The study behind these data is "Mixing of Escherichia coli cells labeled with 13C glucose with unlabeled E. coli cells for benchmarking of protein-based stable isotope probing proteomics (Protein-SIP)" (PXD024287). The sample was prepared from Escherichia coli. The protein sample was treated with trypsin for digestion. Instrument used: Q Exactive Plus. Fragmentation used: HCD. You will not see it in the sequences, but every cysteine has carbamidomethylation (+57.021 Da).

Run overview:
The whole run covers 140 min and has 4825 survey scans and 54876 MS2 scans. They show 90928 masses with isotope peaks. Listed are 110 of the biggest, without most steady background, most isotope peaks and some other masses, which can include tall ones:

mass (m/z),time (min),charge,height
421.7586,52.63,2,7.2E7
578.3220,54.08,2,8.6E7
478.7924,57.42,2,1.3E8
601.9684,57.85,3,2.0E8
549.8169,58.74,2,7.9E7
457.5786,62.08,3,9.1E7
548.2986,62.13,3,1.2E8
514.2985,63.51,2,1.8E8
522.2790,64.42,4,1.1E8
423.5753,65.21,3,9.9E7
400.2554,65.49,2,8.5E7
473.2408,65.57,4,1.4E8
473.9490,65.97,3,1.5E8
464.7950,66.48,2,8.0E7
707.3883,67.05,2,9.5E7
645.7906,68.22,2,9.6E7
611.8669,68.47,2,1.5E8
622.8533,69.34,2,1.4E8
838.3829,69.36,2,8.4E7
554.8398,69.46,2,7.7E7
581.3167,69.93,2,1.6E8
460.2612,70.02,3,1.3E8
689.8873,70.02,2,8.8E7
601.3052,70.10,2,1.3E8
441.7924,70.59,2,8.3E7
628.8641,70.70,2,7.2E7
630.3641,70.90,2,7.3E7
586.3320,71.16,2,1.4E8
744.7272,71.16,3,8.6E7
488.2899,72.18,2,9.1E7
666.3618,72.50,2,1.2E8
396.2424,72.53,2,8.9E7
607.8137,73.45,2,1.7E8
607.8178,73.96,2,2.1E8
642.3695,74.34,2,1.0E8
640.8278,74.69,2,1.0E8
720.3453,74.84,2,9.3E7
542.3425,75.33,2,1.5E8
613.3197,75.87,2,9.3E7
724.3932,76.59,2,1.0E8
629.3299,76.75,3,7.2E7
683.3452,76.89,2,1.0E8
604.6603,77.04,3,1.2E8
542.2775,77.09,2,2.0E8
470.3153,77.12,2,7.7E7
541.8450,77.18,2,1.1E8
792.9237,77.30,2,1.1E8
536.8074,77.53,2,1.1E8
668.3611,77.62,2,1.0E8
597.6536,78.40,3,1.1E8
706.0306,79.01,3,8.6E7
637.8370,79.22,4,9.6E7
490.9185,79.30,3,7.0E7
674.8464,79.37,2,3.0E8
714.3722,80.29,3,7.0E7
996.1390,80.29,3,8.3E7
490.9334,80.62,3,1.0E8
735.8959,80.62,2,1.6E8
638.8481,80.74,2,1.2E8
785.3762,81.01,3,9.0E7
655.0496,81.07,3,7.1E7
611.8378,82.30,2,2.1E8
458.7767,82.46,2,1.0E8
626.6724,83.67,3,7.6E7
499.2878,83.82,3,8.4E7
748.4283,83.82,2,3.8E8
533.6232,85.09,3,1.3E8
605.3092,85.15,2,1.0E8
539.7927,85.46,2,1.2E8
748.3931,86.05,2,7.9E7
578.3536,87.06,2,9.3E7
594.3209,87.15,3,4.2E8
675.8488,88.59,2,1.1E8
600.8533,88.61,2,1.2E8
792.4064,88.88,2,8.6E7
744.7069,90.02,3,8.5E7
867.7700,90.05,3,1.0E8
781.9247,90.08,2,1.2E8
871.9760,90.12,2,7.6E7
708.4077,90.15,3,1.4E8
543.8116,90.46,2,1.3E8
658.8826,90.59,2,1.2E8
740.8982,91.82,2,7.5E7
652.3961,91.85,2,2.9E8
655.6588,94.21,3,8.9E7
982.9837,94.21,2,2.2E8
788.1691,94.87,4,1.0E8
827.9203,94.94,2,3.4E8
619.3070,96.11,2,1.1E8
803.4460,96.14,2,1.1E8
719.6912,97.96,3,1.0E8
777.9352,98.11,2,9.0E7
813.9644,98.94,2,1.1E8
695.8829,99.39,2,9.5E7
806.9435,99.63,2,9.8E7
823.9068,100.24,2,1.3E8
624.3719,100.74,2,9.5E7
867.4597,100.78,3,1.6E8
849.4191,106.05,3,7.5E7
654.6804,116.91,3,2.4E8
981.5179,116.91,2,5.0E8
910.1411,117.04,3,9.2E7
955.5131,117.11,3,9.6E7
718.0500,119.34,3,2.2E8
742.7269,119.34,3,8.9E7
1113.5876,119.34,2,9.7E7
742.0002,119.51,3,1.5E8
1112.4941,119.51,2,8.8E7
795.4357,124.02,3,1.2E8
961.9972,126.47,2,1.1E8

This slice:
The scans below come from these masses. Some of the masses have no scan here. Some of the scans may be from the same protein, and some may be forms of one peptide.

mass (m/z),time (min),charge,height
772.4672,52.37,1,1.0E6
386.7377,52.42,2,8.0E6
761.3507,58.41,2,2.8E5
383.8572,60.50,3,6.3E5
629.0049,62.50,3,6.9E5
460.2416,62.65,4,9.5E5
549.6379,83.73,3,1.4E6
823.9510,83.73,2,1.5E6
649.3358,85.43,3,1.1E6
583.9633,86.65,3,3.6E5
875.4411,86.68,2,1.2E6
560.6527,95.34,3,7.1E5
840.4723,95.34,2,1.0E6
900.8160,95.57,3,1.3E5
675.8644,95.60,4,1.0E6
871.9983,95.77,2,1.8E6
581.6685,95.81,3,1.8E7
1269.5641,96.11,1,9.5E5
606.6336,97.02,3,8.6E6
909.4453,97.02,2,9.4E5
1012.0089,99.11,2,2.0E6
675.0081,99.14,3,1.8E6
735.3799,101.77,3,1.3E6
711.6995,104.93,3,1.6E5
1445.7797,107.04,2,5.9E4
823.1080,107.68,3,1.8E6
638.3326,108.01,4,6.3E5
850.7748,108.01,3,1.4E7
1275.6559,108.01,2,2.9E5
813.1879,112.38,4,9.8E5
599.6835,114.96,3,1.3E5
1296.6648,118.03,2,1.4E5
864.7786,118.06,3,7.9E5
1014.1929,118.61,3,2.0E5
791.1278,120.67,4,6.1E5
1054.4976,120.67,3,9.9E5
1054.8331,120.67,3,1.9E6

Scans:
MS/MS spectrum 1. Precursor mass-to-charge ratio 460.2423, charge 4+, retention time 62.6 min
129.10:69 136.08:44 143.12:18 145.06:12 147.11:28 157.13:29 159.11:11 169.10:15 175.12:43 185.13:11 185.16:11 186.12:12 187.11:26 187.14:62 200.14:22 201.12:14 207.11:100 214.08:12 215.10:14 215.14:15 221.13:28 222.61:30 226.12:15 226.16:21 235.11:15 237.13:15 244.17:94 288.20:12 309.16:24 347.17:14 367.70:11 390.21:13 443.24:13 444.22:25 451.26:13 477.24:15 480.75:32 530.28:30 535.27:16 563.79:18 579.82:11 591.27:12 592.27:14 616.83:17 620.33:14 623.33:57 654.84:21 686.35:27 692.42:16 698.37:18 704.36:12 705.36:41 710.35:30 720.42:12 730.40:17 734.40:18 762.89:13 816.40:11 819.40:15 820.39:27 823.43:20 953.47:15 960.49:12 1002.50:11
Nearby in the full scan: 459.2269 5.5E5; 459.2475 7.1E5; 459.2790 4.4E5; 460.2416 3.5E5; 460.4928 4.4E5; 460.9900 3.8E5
Proposed peptide: GSSFTLSVVHLHEAEPK
Estimated probability: 0.99
Source protein: Septum site-determining protein MinC (minC, P18196)
What each peak is: y1+ = 147.11; y2+ = 244.17; y3++ = 187.11; y6+ = 710.35; y7+ = 823.43; y8+ = 960.49; y8++ = 480.75; y9++ = 530.28; y10++ = 579.82; y11++ = 623.33; y13++ = 730.40; b2+ = 145.06; y1-H2O+ = 129.10; y2-H2O+ = 226.16; b3-H2O+ = 214.08

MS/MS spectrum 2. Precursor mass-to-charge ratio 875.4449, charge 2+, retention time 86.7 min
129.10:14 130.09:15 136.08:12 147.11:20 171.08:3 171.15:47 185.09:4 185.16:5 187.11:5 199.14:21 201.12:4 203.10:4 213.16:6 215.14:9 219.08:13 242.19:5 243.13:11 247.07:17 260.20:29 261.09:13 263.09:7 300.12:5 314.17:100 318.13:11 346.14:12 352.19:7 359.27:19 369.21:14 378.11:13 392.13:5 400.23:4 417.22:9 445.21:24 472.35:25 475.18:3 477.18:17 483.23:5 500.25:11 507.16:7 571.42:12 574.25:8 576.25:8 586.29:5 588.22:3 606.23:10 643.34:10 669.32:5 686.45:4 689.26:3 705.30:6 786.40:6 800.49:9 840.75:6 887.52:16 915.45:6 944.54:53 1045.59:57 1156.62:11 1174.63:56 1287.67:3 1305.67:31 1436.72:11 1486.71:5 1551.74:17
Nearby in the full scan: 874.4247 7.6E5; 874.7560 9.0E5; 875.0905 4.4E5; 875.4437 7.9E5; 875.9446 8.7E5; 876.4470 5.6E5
Proposed peptide: VVDMMETGSNDVLVIK
Estimated probability: 0.99
Source protein: Ribosome maturation factor RimM (rimM, P0A7X8)
What each peak is: y1+ = 147.11; y2+ = 260.20; y3+ = 359.27; y4+ = 472.35; y5+ = 571.42; y7+ = 800.49; y8+ = 887.52; y9+ = 944.54; y10+ = 1045.59; y11+ = 1174.63; y12+ = 1305.67; y13+ = 1436.72; y14+ = 1551.74; b2+ = 199.14; b3+ = 314.17; b4+ = 445.21; b5+ = 576.25; y1-H2O+ = 129.10; y1-NH3+ = 130.09; y2-H2O+ = 242.19; y11-H2O+ = 1156.62; y12-H2O+ = 1287.67; a2+ = 171.15; a4+ = 417.22; int VL-CO = 185.16; int VL = 213.16; int DM-CO = 219.08; int DM = 247.07; int ME = 261.09; int MM = 263.09; int VDM = 346.14; int DMM = 378.11; int MME = 392.13; int VDMM = 477.18; int DMME = 507.16

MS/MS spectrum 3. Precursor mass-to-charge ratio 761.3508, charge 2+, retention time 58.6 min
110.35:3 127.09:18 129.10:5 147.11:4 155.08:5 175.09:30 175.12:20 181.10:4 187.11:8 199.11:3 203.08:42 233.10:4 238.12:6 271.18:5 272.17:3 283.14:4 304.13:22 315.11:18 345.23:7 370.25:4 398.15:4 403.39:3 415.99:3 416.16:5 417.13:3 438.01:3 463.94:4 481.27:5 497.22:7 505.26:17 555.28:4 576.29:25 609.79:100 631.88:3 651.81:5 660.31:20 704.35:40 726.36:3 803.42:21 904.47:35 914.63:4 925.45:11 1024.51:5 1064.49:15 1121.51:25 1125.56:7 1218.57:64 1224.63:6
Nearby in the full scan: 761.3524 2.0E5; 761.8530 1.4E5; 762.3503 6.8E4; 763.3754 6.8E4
Proposed peptide: AMTPGCTVQACGLR
Estimated probability: 0.99
Source protein: Putative peroxiredoxin bcp (bcp, P0AE54)
What each peak is: y1+ = 175.12; y3+ = 345.23; y4+ = 505.26; y5+ = 576.29; y6+ = 704.35; y7+ = 803.42; y8+ = 904.47; y9+ = 1064.49; y10+ = 1121.51; y11+ = 1218.57; y11++ = 609.79; y12++ = 660.31; b2+ = 203.08; b3+ = 304.13; y2-NH3+ = 271.18; a2+ = 175.09; int PG-CO = 127.09; int PG = 155.08; int TP-H2O = 181.10; int TP = 199.11; int MT = 233.10; int PGC = 315.11; int TPGC = 416.16

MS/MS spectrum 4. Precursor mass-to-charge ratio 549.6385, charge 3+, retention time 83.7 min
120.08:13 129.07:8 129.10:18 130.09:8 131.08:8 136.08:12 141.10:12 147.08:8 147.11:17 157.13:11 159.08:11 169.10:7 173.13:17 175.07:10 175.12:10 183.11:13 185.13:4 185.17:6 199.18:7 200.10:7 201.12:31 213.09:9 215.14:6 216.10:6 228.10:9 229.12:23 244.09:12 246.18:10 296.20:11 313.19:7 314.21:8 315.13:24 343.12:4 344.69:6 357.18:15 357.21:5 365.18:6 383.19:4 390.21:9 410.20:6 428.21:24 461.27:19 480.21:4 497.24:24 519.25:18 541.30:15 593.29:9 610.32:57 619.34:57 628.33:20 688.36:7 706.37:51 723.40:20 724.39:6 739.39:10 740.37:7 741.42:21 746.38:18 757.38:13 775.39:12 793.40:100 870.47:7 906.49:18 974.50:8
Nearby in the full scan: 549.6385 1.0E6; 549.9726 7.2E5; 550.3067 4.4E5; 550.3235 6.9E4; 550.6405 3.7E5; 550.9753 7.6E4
Proposed peptide: LDQAISLLSSASSQVK
Estimated probability: 0.99
Source protein: Beta-barrel assembly-enhancing protease (bepA, Q8XAD2)
What each peak is: y1+ = 147.11; y2+ = 246.18; y4+ = 461.27; y6+ = 619.34; y7+ = 706.37; y8+ = 793.40; y9+ = 906.49; b2+ = 229.12; b3+ = 357.18; b4+ = 428.21; b5+ = 541.30; b6+ = 628.33; b7+ = 741.42; y1-H2O+ = 129.10; y1-NH3+ = 130.09; y3-NH3+ = 357.21; y7-H2O+ = 688.36; y7-H2O++ = 344.69; y8-H2O+ = 775.39; b4-H2O+ = 410.20; b6-H2O+ = 610.32; b7-H2O+ = 723.40; b7-NH3+ = 724.39; a2+ = 201.12; int SA-CO = 131.08; int SS-CO = 147.08; int AI-CO = 157.13; int SA = 159.08; int SS = 175.07; int AI = 185.13; int QA = 200.10; int SQ = 216.10; int DQ = 244.09; int ISL-H2O = 296.20; int QAI = 313.19; int ISL = 314.21; int DQA = 315.13
Looks chimeric with: APDFLKDIGGLETNR, charge 3, m/z 549.29; its peaks: b2+ = 169.10; y1+ = 175.12; y3+ = 390.21; y4+ = 519.25; y7+ = 746.38; y9+ = 974.50

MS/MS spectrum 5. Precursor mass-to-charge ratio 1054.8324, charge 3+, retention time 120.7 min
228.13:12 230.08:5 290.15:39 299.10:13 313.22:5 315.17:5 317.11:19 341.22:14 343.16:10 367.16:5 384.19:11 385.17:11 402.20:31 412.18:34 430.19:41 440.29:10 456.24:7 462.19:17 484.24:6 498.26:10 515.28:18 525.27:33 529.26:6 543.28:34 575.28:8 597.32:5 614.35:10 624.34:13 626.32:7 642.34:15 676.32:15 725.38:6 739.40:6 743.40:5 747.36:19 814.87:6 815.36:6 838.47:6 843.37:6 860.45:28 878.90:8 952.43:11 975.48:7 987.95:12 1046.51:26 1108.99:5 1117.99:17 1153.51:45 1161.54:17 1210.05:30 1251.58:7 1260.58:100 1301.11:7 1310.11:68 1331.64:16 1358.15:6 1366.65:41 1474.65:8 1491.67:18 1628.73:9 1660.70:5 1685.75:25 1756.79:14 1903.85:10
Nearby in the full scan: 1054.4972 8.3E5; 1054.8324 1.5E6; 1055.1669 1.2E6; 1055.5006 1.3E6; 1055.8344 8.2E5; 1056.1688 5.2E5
Proposed peptide: SDGGLLVTLAEMAFAGHCGIDADIATLGDDR via the M+1 peak
Estimated probability: 0.99
Source protein: Phosphoribosylformylglycinamidine synthase (purL, P15254)
What each peak is: y2+ = 290.15; y4+ = 462.19; y5+ = 575.28; y6+ = 676.32; y7+ = 747.36; y8+ = 860.45; y10+ = 1046.51; y11+ = 1161.54; y13+ = 1331.64; y14+ = 1491.67; y15+ = 1628.73; y15++ = 814.87; y16+ = 1685.75; y16++ = 843.37; y17+ = 1756.79; y17++ = 878.90; y18+ = 1903.85; y18++ = 952.43; y19++ = 987.95; y21++ = 1117.99; y22++ = 1153.51; y23++ = 1210.05; y24++ = 1260.58; y25++ = 1310.11; y26++ = 1366.65; b4+ = 317.11; b5+ = 430.19; b6+ = 543.28; b7+ = 642.34; y14-NH3+ = 1474.65; y21-H2O++ = 1108.99; y24-H2O++ = 1251.58; y25-H2O++ = 1301.11; y26-NH3++ = 1358.15; b4-H2O+ = 299.10; b5-H2O+ = 412.18; b6-H2O+ = 525.27; b7-H2O+ = 624.34; b8-H2O+ = 725.38; b9-H2O+ = 838.47; a5+ = 402.20; a6+ = 515.28; a7+ = 614.35; int GGL = 228.13; int DGG = 230.08; int GGLL = 341.22; int DGGL = 343.16

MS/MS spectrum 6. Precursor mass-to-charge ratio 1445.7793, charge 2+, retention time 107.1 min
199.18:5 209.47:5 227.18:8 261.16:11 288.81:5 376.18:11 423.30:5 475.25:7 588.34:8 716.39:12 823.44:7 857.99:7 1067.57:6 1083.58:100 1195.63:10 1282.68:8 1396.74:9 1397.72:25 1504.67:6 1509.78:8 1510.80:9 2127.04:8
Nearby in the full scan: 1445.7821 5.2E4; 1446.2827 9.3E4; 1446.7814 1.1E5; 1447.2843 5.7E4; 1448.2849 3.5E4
Proposed peptide: LLLTNPLGSTELELNAQPGNVQLVDNK
Estimated probability: 0.90
Source protein: Outer-membrane lipoprotein LolB (lolB, P61321)
What each peak is: y2+ = 261.16; y3+ = 376.18; y4+ = 475.25; y5+ = 588.34; y6+ = 716.39; y10+ = 1083.58; y12+ = 1282.68; y13+ = 1396.74; y14+ = 1509.78; b2+ = 227.18; b4-H2O+ = 423.30; a2+ = 199.18

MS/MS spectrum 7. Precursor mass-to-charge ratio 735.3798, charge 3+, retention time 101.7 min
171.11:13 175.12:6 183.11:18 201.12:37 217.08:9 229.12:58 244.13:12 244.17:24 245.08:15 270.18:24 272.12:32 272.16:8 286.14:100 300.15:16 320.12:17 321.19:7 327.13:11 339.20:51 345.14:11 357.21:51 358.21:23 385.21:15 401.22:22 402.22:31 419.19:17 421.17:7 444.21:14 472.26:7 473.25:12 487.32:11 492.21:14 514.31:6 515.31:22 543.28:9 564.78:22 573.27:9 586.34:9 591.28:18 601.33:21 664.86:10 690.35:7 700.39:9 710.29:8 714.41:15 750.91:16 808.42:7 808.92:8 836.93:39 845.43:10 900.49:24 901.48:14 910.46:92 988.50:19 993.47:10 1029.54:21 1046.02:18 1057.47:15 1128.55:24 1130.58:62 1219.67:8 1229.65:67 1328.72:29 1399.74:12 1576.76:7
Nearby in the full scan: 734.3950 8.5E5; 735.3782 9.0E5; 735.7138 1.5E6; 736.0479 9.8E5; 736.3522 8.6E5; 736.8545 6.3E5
Proposed peptide: IDGVFGDTAVVTEWLKDNPK
Estimated probability: 0.99
Source protein: Putative ABC transporter arginine-binding protein 2 (artI, P30859)
What each peak is: y2+ = 244.17; y3+ = 358.21; y5+ = 601.33; y6+ = 714.41; y7+ = 900.49; y8+ = 1029.54; y9+ = 1130.58; y10+ = 1229.65; y11+ = 1328.72; y11++ = 664.86; y12+ = 1399.74; y12++ = 700.39; y13++ = 750.91; y14++ = 808.42; y15++ = 836.93; y16++ = 910.46; y18++ = 988.50; y19++ = 1046.02; b2+ = 229.12; b3+ = 286.14; b4+ = 385.21; a2+ = 201.12; a4+ = 357.21; int AV = 171.11; int DT = 217.08; int KD = 244.13; int AVV = 270.18; int DGV = 272.12; int TAV = 272.16; int FGD = 320.12; int DNP = 327.13; int GDTA = 345.14; int DGVF = 419.19; int FGDT = 421.17; y14++ 13C = 808.92

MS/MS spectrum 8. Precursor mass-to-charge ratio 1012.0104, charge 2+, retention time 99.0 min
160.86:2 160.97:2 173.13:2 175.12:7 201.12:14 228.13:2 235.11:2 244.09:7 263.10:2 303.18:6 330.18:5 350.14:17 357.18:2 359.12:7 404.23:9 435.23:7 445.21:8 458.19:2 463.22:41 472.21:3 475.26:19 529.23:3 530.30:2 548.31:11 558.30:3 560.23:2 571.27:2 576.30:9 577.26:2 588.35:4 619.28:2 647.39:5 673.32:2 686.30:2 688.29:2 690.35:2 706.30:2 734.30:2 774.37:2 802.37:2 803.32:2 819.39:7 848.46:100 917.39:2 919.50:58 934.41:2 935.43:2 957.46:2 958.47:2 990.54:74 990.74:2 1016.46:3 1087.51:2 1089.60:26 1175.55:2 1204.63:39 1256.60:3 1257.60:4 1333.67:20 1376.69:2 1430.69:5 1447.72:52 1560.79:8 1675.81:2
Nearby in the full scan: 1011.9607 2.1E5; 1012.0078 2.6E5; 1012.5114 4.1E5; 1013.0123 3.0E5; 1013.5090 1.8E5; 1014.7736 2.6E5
Proposed peptide: LSFDINEDVAAPYIATGAR
Estimated probability: 0.99
Source protein: Phosphoribosylformylglycinamidine synthase (purL, P15254)
What each peak is: y1+ = 175.12; y3+ = 303.18; y4+ = 404.23; y5+ = 475.26; y6+ = 588.35; y8+ = 848.46; y9+ = 919.50; y10+ = 990.54; y11+ = 1089.60; y12+ = 1204.63; y13+ = 1333.67; y14+ = 1447.72; y15+ = 1560.79; y16+ = 1675.81; b2+ = 201.12; b4+ = 463.22; b5+ = 576.30; b6+ = 690.35; b7+ = 819.39; b8+ = 934.41; b11+ = 1175.55; y14-NH3+ = 1430.69; b3-H2O+ = 330.18; b4-H2O+ = 445.21; b5-H2O+ = 558.30; b6-NH3+ = 673.32; b7-NH3+ = 802.37; b8-NH3+ = 917.39; b9-NH3+ = 1016.46; a2+ = 173.13; a4+ = 435.23; a5+ = 548.31; int IN = 228.13; int SF = 235.11; int NE = 244.09; int FD = 263.10; int SFD = 350.14; int INE = 357.18; int NED = 359.12; int NEDV = 458.19; int DINE = 472.21

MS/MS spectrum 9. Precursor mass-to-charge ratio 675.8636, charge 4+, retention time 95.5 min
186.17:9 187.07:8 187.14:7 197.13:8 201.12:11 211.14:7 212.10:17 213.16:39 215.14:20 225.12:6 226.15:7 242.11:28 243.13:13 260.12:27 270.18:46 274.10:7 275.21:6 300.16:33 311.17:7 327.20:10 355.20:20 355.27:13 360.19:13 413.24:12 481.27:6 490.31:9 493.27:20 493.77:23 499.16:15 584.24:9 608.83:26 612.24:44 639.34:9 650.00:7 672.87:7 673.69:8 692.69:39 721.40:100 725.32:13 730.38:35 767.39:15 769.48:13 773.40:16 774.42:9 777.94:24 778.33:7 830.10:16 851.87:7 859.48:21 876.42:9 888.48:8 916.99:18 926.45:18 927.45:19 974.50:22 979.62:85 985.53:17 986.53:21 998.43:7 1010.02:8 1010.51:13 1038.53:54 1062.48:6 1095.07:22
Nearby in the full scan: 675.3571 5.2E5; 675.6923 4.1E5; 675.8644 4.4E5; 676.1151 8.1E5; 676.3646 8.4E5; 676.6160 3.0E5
Proposed peptide: VLGLELGADDYLPKPFNDRELVAR
Estimated probability: 0.99
Source protein: Transcriptional regulatory protein CpxR (cpxR, P0AE89)
What each peak is: y10++ = 608.83; y11++ = 672.87; y12++ = 721.40; y12+++ = 481.27; y13++ = 777.94; y14++ = 859.48; y15++ = 916.99; y16++ = 974.50; y16+++ = 650.00; y17++ = 1010.02; y17+++ = 673.69; y18++ = 1038.53; y18+++ = 692.69; y19++ = 1095.07; y19+++ = 730.38; y20+++ = 773.40; y22+++ = 830.10; b2+ = 213.16; b3+ = 270.18; int AD = 187.07; int LP = 211.14; int LE-CO = 215.14; int LE-H2O = 225.12; int PK = 226.15; int LE = 243.13; int GLE = 300.16; int LGLE = 413.24; y17++ 13C = 1010.51
Looks chimeric with: LGPEEITADIPNVGEAALSK, charge 3, m/z 675.36; its peaks: b6+ = 639.34; y9+ = 888.48; b9+ = 926.45; y10+ = 985.53

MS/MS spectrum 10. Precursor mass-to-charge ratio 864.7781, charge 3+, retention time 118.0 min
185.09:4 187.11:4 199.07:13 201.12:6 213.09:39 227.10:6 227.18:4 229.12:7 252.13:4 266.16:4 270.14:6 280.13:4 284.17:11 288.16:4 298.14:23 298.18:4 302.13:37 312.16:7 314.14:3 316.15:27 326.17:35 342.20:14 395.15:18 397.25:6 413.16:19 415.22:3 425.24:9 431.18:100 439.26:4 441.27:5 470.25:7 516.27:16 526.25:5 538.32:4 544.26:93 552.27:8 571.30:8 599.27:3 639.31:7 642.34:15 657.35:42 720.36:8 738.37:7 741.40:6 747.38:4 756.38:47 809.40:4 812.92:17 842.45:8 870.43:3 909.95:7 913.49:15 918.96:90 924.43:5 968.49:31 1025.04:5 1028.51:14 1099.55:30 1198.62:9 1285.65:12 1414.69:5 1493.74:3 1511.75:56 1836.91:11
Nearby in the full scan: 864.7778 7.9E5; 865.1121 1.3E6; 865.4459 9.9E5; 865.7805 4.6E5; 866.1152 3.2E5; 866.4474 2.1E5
Proposed peptide: (ac)-SSVDILVPDLPESVADATVATWHK
Estimated probability: 0.99
Source protein: Dihydrolipoyllysine-residue succinyltransferase component of 2-oxoglutarate dehydrogenase complex (sucB, P0AFG7)
What each peak is: y2+ = 284.17; y3+ = 470.25; y4+ = 571.30; y5+ = 642.34; y6+ = 741.40; y7+ = 842.45; y8+ = 913.49; y9+ = 1028.51; y10+ = 1099.55; y11+ = 1198.62; y12+ = 1285.65; y13+ = 1414.69; y14+ = 1511.75; y14++ = 756.38; y15++ = 812.92; y16++ = 870.43; y17+ = 1836.91; y17++ = 918.96; y19++ = 1025.04; b3+ = 316.15; b4+ = 431.18; b5+ = 544.26; b6+ = 657.35; b9+ = 968.49; y2-H2O+ = 266.16; y14-H2O+ = 1493.74; y14-H2O++ = 747.38; y17-H2O++ = 909.95; b2-H2O+ = 199.07; b3-H2O+ = 298.14; b4-H2O+ = 413.16; b5-H2O+ = 526.25; a3+ = 288.16; a5+ = 516.27; int PD-CO = 185.09; int SV = 187.11; int TV = 201.12; int PD = 213.09; int PE = 227.10; int IL = 227.18; int DI = 229.12; int SVD = 302.13; int VPD = 312.16; int PES = 314.14; int PDL = 326.17; int DIL = 342.20; int SVDI = 415.22; int LVPD = 425.24; int VDIL = 441.27; int PDLPE = 552.27; int PESVAD = 599.27

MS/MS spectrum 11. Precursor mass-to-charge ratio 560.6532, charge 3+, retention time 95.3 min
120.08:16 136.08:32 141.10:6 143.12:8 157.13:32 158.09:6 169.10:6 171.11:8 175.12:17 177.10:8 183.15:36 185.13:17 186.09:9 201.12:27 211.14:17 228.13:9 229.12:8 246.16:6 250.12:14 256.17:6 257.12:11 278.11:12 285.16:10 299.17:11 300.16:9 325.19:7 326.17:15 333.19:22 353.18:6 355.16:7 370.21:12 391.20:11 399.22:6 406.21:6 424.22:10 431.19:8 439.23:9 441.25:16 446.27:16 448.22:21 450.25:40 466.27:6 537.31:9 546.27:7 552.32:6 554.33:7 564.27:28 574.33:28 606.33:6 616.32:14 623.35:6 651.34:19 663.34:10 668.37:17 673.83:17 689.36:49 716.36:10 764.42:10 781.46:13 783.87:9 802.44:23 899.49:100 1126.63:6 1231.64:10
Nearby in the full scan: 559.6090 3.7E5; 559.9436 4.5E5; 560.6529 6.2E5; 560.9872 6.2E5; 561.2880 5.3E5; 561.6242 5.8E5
Proposed peptide: ALANALNIPLDQLSAR
Estimated probability: 0.99
Source protein: Peptidoglycan D,D-transpeptidase FtsI (ftsI, P0AD69)
What each peak is: y1+ = 175.12; y2+ = 246.16; y3+ = 333.19; y4+ = 446.27; y5+ = 574.33; y6+ = 689.36; y7+ = 802.44; y8+ = 899.49; y8++ = 450.25; b2+ = 185.13; b3+ = 256.17; b4+ = 370.21; b5+ = 441.25; b6+ = 554.33; b7+ = 668.37; b8+ = 781.46; y1-NH3+ = 158.09; b4-NH3+ = 353.18; b5-NH3+ = 424.22; b6-NH3+ = 537.31; b7-NH3+ = 651.34; a2+ = 157.13; int IP-CO = 183.15; int AN = 186.09; int LS = 201.12; int IP = 211.14; int LN = 228.13; int LD = 229.12; int ANA = 257.12; int LAN = 299.17; int NIP = 325.19; int PLD = 326.17

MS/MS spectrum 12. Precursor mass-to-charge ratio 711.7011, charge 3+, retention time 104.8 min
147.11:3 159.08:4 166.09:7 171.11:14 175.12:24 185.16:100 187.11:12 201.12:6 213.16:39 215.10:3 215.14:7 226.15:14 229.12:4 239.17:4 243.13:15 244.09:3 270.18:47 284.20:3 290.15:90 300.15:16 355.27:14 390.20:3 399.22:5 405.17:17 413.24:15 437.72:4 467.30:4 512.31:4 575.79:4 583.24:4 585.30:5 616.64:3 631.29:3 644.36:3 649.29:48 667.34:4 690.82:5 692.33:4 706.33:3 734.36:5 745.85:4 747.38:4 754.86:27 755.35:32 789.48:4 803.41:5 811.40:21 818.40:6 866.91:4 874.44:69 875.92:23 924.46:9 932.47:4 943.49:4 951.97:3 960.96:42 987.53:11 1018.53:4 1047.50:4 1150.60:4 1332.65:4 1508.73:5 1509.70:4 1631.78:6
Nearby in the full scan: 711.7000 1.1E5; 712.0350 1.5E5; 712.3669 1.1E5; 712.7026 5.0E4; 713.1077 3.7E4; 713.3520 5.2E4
Against scan 9, the neutral mass is about 567.34 Da lighter. Shared peaks include scan 9's b2+ and b3+. Shifted by that mass, divided by the ion's charge: scan 9's y12++ to 437.72 (y7++ here), y14++ to 575.79 (y9++ here), y16++ to 690.82 (y11++ here), y18++ to 754.86 (y13++ here), y19++ to 811.40 (y14++ here).
Proposed peptide: VLGLELGADDYLPKPFN(deam)DR
Estimated probability: 0.99
Source protein: Transcriptional regulatory protein CpxR (cpxR, P0AE89)
What each peak is: y1+ = 175.12; y2+ = 290.15; y3+ = 405.17; y5+ = 649.29; y7+ = 874.44; y7++ = 437.72; y8+ = 987.53; y9+ = 1150.60; y9++ = 575.79; y11++ = 690.82; y13+ = 1508.73; y13++ = 754.86; y14++ = 811.40; y15++ = 875.92; y16++ = 932.47; y17++ = 960.96; b2+ = 213.16; b3+ = 270.18; b5+ = 512.31; y5-H2O+ = 631.29; y13-H2O++ = 745.85; y15-H2O++ = 866.91; y17-H2O++ = 951.97; a2+ = 185.16; int LG = 171.11; int LE-CO = 215.14; int PK = 226.15; int LE = 243.13; int GAD = 244.09; int LGL = 284.20; int GLE = 300.15; int LGLE = 413.24; int PKPFN(deam) = 585.30; y13++ 13C = 755.35

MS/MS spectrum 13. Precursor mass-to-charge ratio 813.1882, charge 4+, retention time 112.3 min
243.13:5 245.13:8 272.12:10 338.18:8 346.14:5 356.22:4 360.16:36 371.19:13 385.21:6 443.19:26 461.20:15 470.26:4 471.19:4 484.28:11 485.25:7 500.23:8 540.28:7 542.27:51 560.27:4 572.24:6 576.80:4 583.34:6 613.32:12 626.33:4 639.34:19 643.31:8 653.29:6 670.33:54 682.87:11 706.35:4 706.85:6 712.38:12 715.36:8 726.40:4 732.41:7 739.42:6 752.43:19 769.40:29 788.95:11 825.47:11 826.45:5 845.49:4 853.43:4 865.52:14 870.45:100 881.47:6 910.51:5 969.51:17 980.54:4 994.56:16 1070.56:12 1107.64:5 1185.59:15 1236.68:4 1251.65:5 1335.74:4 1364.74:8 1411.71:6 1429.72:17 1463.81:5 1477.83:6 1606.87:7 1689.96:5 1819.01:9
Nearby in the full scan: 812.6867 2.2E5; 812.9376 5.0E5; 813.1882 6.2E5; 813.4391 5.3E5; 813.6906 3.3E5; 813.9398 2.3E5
Proposed peptide: VIN(deam)GVVELPKDQAVLIEPFDTVTVQGFYR via the M+2 peak
Estimated probability: 0.90
Source protein: Protein YdgH (ydgH, P76177)
What each peak is: y2+ = 338.18; y3+ = 485.25; y4+ = 542.27; y5+ = 670.33; y6+ = 769.40; y7+ = 870.45; y8+ = 969.51; y9+ = 1070.56; y10+ = 1185.59; y12+ = 1429.72; y12++ = 715.36; b4+ = 385.21; b5+ = 484.28; b6+ = 583.34; b7+ = 712.38; b8+ = 825.47; b13+ = 1364.74; b13++ = 682.87; b14+ = 1463.81; b14++ = 732.41; b15++ = 788.95; b16+ = 1689.96; b16++ = 845.49; b17+ = 1819.01; y12-H2O+ = 1411.71; y12-H2O++ = 706.35; int EL = 243.13; int PF = 245.13; int N(deam)GV = 272.12; int LIE = 356.22; int PFD = 360.16; int N(deam)GVV = 371.19; int PFDT = 461.20; int PKDQA = 540.28; int PFDTV = 560.27; int PKDQAV = 639.34; y12-H2O++ 13C = 706.85

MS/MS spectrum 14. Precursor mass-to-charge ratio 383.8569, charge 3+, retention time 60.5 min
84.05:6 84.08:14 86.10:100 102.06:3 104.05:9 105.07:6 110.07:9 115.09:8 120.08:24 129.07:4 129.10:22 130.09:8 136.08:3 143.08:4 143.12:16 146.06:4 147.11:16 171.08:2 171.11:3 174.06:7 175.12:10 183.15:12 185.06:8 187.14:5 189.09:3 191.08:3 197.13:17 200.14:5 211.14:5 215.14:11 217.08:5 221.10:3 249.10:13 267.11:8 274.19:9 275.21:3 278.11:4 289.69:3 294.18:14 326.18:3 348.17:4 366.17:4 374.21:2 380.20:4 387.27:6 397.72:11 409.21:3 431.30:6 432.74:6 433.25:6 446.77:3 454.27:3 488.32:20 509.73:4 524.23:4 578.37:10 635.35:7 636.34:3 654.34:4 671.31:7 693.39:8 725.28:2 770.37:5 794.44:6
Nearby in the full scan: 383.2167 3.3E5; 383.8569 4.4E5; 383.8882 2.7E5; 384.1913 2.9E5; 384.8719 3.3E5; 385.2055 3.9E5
Proposed peptide: IEHVFDDFK
Estimated probability: 0.99
Source protein: Putative peroxiredoxin bcp (bcp, P0AE54)
What each peak is: y1+ = 147.11; y2+ = 294.18; y3+ = 409.21; y4+ = 524.23; y5+ = 671.31; y6+ = 770.37; b3+ = 380.20; y1-H2O+ = 129.10; y1-NH3+ = 130.09; y8-H2O++ = 509.73; a2+ = 215.14; immonium E-H2O = 84.05; immonium K-NH3 = 84.08; immonium L/I = 86.10; immonium E = 102.06; immonium H = 110.07; immonium F = 120.08
Looks chimeric with: ELITDFGVKK, charge 3, m/z 383.89; its peaks: y2+ = 275.21; y4+ = 431.30; y5+ = 578.37; y6+ = 693.39; y7+ = 794.44

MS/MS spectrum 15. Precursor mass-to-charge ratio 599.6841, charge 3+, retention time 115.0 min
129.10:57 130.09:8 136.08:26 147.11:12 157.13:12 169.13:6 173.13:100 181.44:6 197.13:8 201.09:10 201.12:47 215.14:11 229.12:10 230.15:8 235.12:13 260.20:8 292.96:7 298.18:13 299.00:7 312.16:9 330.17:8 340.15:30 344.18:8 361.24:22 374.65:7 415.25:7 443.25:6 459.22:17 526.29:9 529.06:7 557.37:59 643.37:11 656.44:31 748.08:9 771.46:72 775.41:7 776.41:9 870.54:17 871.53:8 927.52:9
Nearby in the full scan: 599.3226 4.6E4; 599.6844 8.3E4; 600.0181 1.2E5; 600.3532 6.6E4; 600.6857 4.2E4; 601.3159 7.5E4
Proposed peptide: SILTEVVNAVDVPVTLK
Estimated probability: 0.99
Source protein: tRNA-dihydrouridine synthase B (dusB, P0ABT7)
What each peak is: y1+ = 147.11; y2+ = 260.20; y3+ = 361.24; y5+ = 557.37; y6+ = 656.44; y7+ = 771.46; y8+ = 870.54; b2+ = 201.12; b4+ = 415.25; b6+ = 643.37; b9+ = 927.52; y1-H2O+ = 129.10; y1-NH3+ = 130.09; b5-H2O+ = 526.29; a2+ = 173.13; int VP-CO = 169.13; int VP = 197.13; int LT = 215.14; int EV = 229.12; int PVT = 298.18; int DVP = 312.16; int TEV = 330.17; int LTE = 344.18; int LTEV = 443.25

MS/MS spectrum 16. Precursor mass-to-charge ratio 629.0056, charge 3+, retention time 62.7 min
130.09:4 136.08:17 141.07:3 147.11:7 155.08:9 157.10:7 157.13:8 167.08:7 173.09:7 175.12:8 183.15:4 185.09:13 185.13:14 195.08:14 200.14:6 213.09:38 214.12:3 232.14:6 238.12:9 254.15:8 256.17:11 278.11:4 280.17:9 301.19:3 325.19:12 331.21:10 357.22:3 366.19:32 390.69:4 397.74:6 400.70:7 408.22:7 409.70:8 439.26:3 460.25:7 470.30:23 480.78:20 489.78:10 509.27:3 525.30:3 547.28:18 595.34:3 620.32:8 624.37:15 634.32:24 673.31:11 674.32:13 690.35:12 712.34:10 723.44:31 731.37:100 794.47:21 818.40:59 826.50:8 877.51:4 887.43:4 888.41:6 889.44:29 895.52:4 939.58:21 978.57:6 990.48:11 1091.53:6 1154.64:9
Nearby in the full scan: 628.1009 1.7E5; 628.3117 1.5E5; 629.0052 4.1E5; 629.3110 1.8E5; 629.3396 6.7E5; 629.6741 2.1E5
Proposed peptide: KVEIPGVATTASPSSEVGR
Estimated probability: 0.99
Source protein: Protein YdgH (ydgH, P76177)
What each peak is: y1+ = 175.12; y2+ = 232.14; y3+ = 331.21; y4+ = 460.25; y5+ = 547.28; y6+ = 634.32; y7+ = 731.37; y7++ = 366.19; y8+ = 818.40; y8++ = 409.70; y9+ = 889.44; y10+ = 990.48; y11+ = 1091.53; b3+ = 357.22; b4+ = 470.30; b6+ = 624.37; b7+ = 723.44; b8+ = 794.47; b8++ = 397.74; b9+ = 895.52; b12+ = 1154.64; y8-H2O++ = 400.70; b9-H2O+ = 877.51; b9-H2O++ = 439.26; b10-H2O+ = 978.57; b10-H2O++ = 489.78; b11-H2O++ = 525.30; int PG = 155.08; int GV = 157.10; int SP-H2O = 167.08; int AT = 173.09; int SP = 185.09; int PGV = 254.15; int PGVA = 325.19

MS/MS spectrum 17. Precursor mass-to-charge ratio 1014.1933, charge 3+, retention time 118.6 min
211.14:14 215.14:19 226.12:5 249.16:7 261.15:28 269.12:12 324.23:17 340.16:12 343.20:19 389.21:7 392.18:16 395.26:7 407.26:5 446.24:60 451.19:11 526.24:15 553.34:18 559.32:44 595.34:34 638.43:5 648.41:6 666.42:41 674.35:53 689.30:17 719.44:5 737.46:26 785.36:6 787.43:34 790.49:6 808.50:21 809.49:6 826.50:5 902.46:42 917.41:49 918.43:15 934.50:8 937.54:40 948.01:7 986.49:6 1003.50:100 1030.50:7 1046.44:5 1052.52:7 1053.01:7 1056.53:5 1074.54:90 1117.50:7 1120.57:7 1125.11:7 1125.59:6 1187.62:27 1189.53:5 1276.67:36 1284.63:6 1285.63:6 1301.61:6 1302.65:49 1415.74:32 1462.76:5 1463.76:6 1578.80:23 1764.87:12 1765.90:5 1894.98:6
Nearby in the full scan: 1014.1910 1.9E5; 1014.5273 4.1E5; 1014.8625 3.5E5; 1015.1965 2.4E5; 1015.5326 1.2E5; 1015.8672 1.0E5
Proposed peptide: TLQPLLAAEPGNAWYLDLATDIDLGQNK
Estimated probability: 0.99
Source protein: Beta-barrel assembly-enhancing protease (bepA, Q8XAD2)
What each peak is: y2+ = 261.15; y3+ = 389.21; y4+ = 446.24; y5+ = 559.32; y6+ = 674.35; y7+ = 787.43; y8+ = 902.46; y9+ = 1003.50; y10+ = 1074.54; y11+ = 1187.62; y12+ = 1302.65; y13+ = 1415.74; y14+ = 1578.80; y15+ = 1764.87; y19++ = 1052.52; b2+ = 215.14; b3+ = 343.20; b5+ = 553.34; b6+ = 666.42; b7+ = 737.46; b8+ = 808.50; b9+ = 937.54; b13+ = 1276.67; b14+ = 1462.76; y9-NH3+ = 986.49; y10-H2O+ = 1056.53; y12-H2O+ = 1284.63; y12-NH3+ = 1285.63; b6-H2O+ = 648.41; b7-H2O+ = 719.44; b8-H2O+ = 790.49; a6+ = 638.43; int PL = 211.14; int QP = 226.12; int PGN = 269.12; int PLL = 324.23; int PGNA = 340.16; int YLD = 392.18; int PLLA = 395.26; int PGNAW = 526.24; int PLLAAE = 595.34; int PGNAWY = 689.30; b14+ 13C = 1463.76

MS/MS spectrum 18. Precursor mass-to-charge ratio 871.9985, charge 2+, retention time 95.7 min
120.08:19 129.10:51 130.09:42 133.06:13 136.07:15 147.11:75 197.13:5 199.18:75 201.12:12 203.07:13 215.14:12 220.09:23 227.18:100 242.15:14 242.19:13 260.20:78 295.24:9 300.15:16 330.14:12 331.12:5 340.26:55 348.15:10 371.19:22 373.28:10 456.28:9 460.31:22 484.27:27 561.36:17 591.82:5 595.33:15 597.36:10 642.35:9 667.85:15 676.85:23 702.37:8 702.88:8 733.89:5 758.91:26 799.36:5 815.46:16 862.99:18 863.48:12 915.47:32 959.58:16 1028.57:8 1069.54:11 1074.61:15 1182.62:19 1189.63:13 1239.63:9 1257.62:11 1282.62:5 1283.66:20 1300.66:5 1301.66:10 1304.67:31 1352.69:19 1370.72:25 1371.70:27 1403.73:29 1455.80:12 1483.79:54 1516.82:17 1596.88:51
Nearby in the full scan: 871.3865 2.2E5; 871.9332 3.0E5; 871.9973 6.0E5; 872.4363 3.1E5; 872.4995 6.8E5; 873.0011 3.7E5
Proposed peptide: ILLVDDDRELTSLLK
Estimated probability: 0.99
Source protein: Transcriptional regulatory protein CpxR (cpxR, P0AE89)
What each peak is: y1+ = 147.11; y2+ = 260.20; y3+ = 373.28; y4+ = 460.31; y5+ = 561.36; y8+ = 959.58; y9+ = 1074.61; y10+ = 1189.63; y10++ = 595.33; y11+ = 1304.67; y12+ = 1403.73; y12++ = 702.37; y13+ = 1516.82; y13++ = 758.91; y14++ = 815.46; b2+ = 227.18; b3+ = 340.26; b9+ = 1069.54; b10+ = 1182.62; b10++ = 591.82; b11+ = 1283.66; b11++ = 642.35; b12+ = 1370.72; b13+ = 1483.79; b14+ = 1596.88; y1-H2O+ = 129.10; y1-NH3+ = 130.09; y2-H2O+ = 242.19; b12-H2O+ = 1352.69; b12-H2O++ = 676.85; b13-NH3++ = 733.89; a2+ = 199.18; a13+ = 1455.80; prec-H2O++ = 862.99; prec-NH3++ = 863.48; int LT-H2O = 197.13; int SL = 201.12; int LT = 215.14
Looks chimeric with: IADALINEAQQDLQSN, charge 2, m/z 871.93; its peaks: y1+ = 133.06; y2+ = 220.09; b3+ = 300.15; y3+ = 348.15; b4+ = 371.19; b5+ = 484.27; b6+ = 597.36; b12+ = 1282.62

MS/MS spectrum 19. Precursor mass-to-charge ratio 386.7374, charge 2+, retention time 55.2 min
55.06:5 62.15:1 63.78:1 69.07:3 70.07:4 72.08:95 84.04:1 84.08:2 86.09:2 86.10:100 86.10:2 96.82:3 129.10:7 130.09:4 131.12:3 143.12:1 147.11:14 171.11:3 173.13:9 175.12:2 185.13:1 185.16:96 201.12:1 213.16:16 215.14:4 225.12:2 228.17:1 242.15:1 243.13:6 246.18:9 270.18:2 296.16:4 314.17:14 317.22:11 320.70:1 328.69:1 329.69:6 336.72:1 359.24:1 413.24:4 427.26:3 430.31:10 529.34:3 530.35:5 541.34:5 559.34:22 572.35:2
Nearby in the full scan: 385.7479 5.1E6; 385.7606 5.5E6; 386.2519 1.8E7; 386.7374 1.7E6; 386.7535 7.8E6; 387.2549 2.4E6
Proposed peptide: ELAVKGR
Estimated probability: 0.90
Source protein: Dihydrolipoyllysine-residue succinyltransferase component of 2-oxoglutarate dehydrogenase complex (sucB, P0AFG7)
What each peak is: y1+ = 175.12; y5+ = 530.35; b2+ = 243.13; b3+ = 314.17; b4+ = 413.24; b5+ = 541.34; b2-H2O+ = 225.12; b3-H2O+ = 296.16; a2+ = 215.14; int AV-CO = 143.12; int AV = 171.11; int LA = 185.13; int VK = 228.17; immonium V = 72.08; immonium E-H2O = 84.04; immonium K-NH3 = 84.08; immonium L/I = 86.10

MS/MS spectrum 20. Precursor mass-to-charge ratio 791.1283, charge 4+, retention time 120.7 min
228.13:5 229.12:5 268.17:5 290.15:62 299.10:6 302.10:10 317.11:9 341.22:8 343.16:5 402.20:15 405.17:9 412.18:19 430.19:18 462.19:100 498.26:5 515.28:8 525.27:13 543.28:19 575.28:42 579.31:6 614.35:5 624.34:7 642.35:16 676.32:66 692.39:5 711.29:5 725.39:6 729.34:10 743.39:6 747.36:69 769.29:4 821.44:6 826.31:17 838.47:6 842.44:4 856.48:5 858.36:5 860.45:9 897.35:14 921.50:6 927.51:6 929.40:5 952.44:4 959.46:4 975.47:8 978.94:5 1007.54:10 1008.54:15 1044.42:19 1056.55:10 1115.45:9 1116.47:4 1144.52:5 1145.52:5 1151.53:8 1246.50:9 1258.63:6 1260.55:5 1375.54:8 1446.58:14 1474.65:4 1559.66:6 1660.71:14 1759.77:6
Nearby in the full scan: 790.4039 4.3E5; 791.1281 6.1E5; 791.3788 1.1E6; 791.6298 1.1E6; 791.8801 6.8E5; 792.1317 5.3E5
Proposed peptide: SDGGLLVTLAEMAFAGHCGIDADIATLGDDR
Estimated probability: 0.99
Source protein: Phosphoribosylformylglycinamidine synthase (purL, P15254)
What each peak is: y2+ = 290.15; y3+ = 405.17; y4+ = 462.19; y5+ = 575.28; y6+ = 676.32; y7+ = 747.36; y8+ = 860.45; y9+ = 975.47; y18++ = 952.44; b4+ = 317.11; b5+ = 430.19; b6+ = 543.28; b7+ = 642.35; b8+ = 743.39; b9+ = 856.48; b10+ = 927.51; b11+ = 1056.55; b13+ = 1258.63; b23++ = 1151.53; y7-H2O+ = 729.34; y8-H2O+ = 842.44; y11-NH3+ = 1144.52; y14-NH3+ = 1474.65; y19-H2O++ = 978.94; b4-H2O+ = 299.10; b5-H2O+ = 412.18; b6-H2O+ = 525.27; b7-H2O+ = 624.34; b8-H2O+ = 725.39; b9-H2O+ = 838.47; a5+ = 402.20; a6+ = 515.28; a7+ = 614.35; int GGL = 228.13; int ID = 229.12; int DAD = 302.10; int GGLL = 341.22; int DGGL = 343.16; y11-NH3+ 13C = 1145.52
Looks chimeric with: LAEGEEFTVGQSISVELFADVK, charge 3, m/z 790.07; its peaks: y5+ = 579.31; y6+ = 692.39; y7+ = 821.44; y9+ = 1007.54

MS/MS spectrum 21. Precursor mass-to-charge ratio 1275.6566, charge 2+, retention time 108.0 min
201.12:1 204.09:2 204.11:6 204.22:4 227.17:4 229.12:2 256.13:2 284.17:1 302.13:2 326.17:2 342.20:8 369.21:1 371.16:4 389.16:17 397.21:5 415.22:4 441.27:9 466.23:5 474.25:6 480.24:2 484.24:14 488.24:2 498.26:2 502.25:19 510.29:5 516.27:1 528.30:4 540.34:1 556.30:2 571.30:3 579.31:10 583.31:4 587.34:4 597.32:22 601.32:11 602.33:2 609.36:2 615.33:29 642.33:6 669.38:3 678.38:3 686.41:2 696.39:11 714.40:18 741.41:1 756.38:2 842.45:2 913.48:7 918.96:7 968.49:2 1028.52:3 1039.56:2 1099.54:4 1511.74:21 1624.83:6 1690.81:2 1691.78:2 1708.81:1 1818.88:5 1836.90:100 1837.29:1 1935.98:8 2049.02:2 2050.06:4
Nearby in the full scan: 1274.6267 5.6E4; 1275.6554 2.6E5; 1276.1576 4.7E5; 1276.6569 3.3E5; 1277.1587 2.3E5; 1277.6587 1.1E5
Relative to scan 10, the neutral mass is about 42.01 Da lighter. Shared peaks include that scan's y7+, y8+, y9+, y10+, y14+, y14++, y17+ and y17++. Shifted by that mass: that scan's b4+ to 389.16, b5+ to 502.25, b6+ to 615.33.
Proposed peptide: SSVDILVPDLPESVADATVATWHK
Estimated probability: 0.99
Source protein: Dihydrolipoyllysine-residue succinyltransferase component of 2-oxoglutarate dehydrogenase complex (sucB, P0AFG7)
What each peak is: y2+ = 284.17; y4+ = 571.30; y5+ = 642.33; y6+ = 741.41; y7+ = 842.45; y8+ = 913.48; y9+ = 1028.52; y10+ = 1099.54; y14+ = 1511.74; y14++ = 756.38; y15+ = 1624.83; y17+ = 1836.90; y17++ = 918.96; y18+ = 1935.98; y18++ = 968.49; b4+ = 389.16; b5+ = 502.25; b6+ = 615.33; b7+ = 714.40; b10+ = 1039.56; y17-H2O+ = 1818.88; b3-H2O+ = 256.13; b4-H2O+ = 371.16; b5-H2O+ = 484.24; b6-H2O+ = 597.32; b7-H2O+ = 696.39; a5+ = 474.25; a6+ = 587.34; a7+ = 686.41; int TV = 201.12; int IL = 227.17; int DI = 229.12; int SVD = 302.13; int PDL = 326.17; int DIL = 342.20; int SVDI = 415.22; int VDIL = 441.27

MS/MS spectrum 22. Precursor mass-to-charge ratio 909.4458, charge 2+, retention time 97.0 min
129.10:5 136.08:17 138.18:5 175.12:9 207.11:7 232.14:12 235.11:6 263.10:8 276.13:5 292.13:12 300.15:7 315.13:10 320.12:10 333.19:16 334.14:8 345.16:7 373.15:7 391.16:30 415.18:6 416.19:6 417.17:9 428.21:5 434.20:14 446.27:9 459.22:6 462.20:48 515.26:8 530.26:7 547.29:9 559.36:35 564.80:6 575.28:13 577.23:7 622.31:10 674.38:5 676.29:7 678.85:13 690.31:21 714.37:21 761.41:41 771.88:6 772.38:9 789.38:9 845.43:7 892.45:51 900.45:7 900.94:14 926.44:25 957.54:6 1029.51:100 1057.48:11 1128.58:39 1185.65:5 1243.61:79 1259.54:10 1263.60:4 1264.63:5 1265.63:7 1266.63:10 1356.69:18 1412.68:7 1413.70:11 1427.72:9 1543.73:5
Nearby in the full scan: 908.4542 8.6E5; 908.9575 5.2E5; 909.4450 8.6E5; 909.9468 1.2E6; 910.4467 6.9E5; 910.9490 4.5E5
Proposed peptide: AGFDAIDVHMSDLLTGR
Estimated probability: 0.99
Source protein: Phosphoribosylformylglycinamidine synthase (purL, P15254)
What each peak is: y1+ = 175.12; y2+ = 232.14; y3+ = 333.19; y4+ = 446.27; y5+ = 559.36; y6+ = 674.38; y7+ = 761.41; y8+ = 892.45; y9+ = 1029.51; y9++ = 515.26; y10+ = 1128.58; y10++ = 564.80; y11+ = 1243.61; y11++ = 622.31; y12+ = 1356.69; y12++ = 678.85; y13+ = 1427.72; y13++ = 714.37; y14++ = 771.88; b3+ = 276.13; b4+ = 391.16; b5+ = 462.20; b6+ = 575.28; b7+ = 690.31; b8+ = 789.38; b9+ = 926.44; b10+ = 1057.48; b12+ = 1259.54; b4-H2O+ = 373.15; a5+ = 434.20; a6+ = 547.29; prec-H2O++ = 900.45; prec-NH3++ = 900.94; int FD-CO = 235.11; int FD = 263.10; int DAI = 300.15; int GFD = 320.12; int FDA = 334.14; int DAID = 415.18; y14++ 13C = 772.38

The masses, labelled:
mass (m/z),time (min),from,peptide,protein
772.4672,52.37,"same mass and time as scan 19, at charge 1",ELAVKGR,sucB
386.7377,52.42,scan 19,ELAVKGR,sucB
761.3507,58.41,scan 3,AMTPGCTVQACGLR,bcp
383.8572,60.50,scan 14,IEHVFDDFK,bcp
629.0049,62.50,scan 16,KVEIPGVATTASPSSEVGR,ydgH
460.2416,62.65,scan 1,GSSFTLSVVHLHEAEPK,minC
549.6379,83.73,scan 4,LDQAISLLSSASSQVK,bepA
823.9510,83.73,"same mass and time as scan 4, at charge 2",LDQAISLLSSASSQVK,bepA
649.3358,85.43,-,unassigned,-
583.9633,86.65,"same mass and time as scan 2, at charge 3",VVDMMETGSNDVLVIK,rimM
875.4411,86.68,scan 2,VVDMMETGSNDVLVIK,rimM
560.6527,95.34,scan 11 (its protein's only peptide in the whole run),ALANALNIPLDQLSAR,ftsI (rests on one peptide)
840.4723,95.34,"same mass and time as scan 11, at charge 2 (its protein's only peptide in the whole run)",ALANALNIPLDQLSAR,ftsI (rests on one peptide)
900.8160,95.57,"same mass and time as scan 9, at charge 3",VLGLELGADDYLPKPFNDRELVAR,cpxR
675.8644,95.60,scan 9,VLGLELGADDYLPKPFNDRELVAR,cpxR
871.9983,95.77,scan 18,ILLVDDDRELTSLLK,cpxR
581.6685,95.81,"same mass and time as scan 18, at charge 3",ILLVDDDRELTSLLK,cpxR
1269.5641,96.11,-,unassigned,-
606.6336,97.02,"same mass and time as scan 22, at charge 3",AGFDAIDVHMSDLLTGR,purL
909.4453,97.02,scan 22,AGFDAIDVHMSDLLTGR,purL
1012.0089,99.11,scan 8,LSFDINEDVAAPYIATGAR,purL
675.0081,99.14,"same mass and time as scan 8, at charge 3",LSFDINEDVAAPYIATGAR,purL
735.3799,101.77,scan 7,IDGVFGDTAVVTEWLKDNPK,artI
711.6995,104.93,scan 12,VLGLELGADDYLPKPFN(deam)DR,cpxR
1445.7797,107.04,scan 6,LLLTNPLGSTELELNAQPGNVQLVDNK,lolB
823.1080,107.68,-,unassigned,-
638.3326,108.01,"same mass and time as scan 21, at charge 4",SSVDILVPDLPESVADATVATWHK,sucB
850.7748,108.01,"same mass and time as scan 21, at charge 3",SSVDILVPDLPESVADATVATWHK,sucB
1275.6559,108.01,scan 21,SSVDILVPDLPESVADATVATWHK,sucB
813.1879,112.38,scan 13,VIN(deam)GVVELPKDQAVLIEPFDTVTVQGFYR via the M+2 peak,ydgH
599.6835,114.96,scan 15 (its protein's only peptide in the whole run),SILTEVVNAVDVPVTLK,dusB (rests on one peptide)
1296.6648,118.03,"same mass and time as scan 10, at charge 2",(ac)-SSVDILVPDLPESVADATVATWHK,sucB
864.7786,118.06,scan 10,(ac)-SSVDILVPDLPESVADATVATWHK,sucB
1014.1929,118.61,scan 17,TLQPLLAAEPGNAWYLDLATDIDLGQNK,bepA
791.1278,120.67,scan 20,SDGGLLVTLAEMAFAGHCGIDADIATLGDDR,purL
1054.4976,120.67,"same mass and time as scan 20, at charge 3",SDGGLLVTLAEMAFAGHCGIDADIATLGDDR,purL
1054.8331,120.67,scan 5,SDGGLLVTLAEMAFAGHCGIDADIATLGDDR via the M+1 peak,purL

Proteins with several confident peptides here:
- Scans 3 and 14: 2 peptides of Putative peroxiredoxin bcp (bcp, P0AE54). These scans cover residues 41-54 and 132-140 of its 156 residues.
- Scans 4 and 17: 2 peptides of Beta-barrel assembly-enhancing protease (bepA, Q8XAD2). These scans cover residues 331-358 and 443-458 of its 487 residues.
- Scans 5, 8, 20 and 22: 3 peptides of Phosphoribosylformylglycinamidine synthase (purL, P15254). These scans cover residues 886-916, 1021-1039 and 1063-1079 of its 1295 residues.
- Scans 9, 12 and 18: 3 peptides of Transcriptional regulatory protein CpxR (cpxR, P0AE89). These scans cover residues 4-18 and 87-110 of its 232 residues.
- Scans 10, 19 and 21: 2 peptides of Dihydrolipoyllysine-residue succinyltransferase component of 2-oxoglutarate dehydrogenase complex (sucB, P0AFG7). These scans cover residues 2-25 and 301-307 of its 405 residues.
- Scans 13 and 16: 2 peptides of Protein YdgH (ydgH, P76177). These scans cover residues 103-131 and 208-226 of its 314 residues.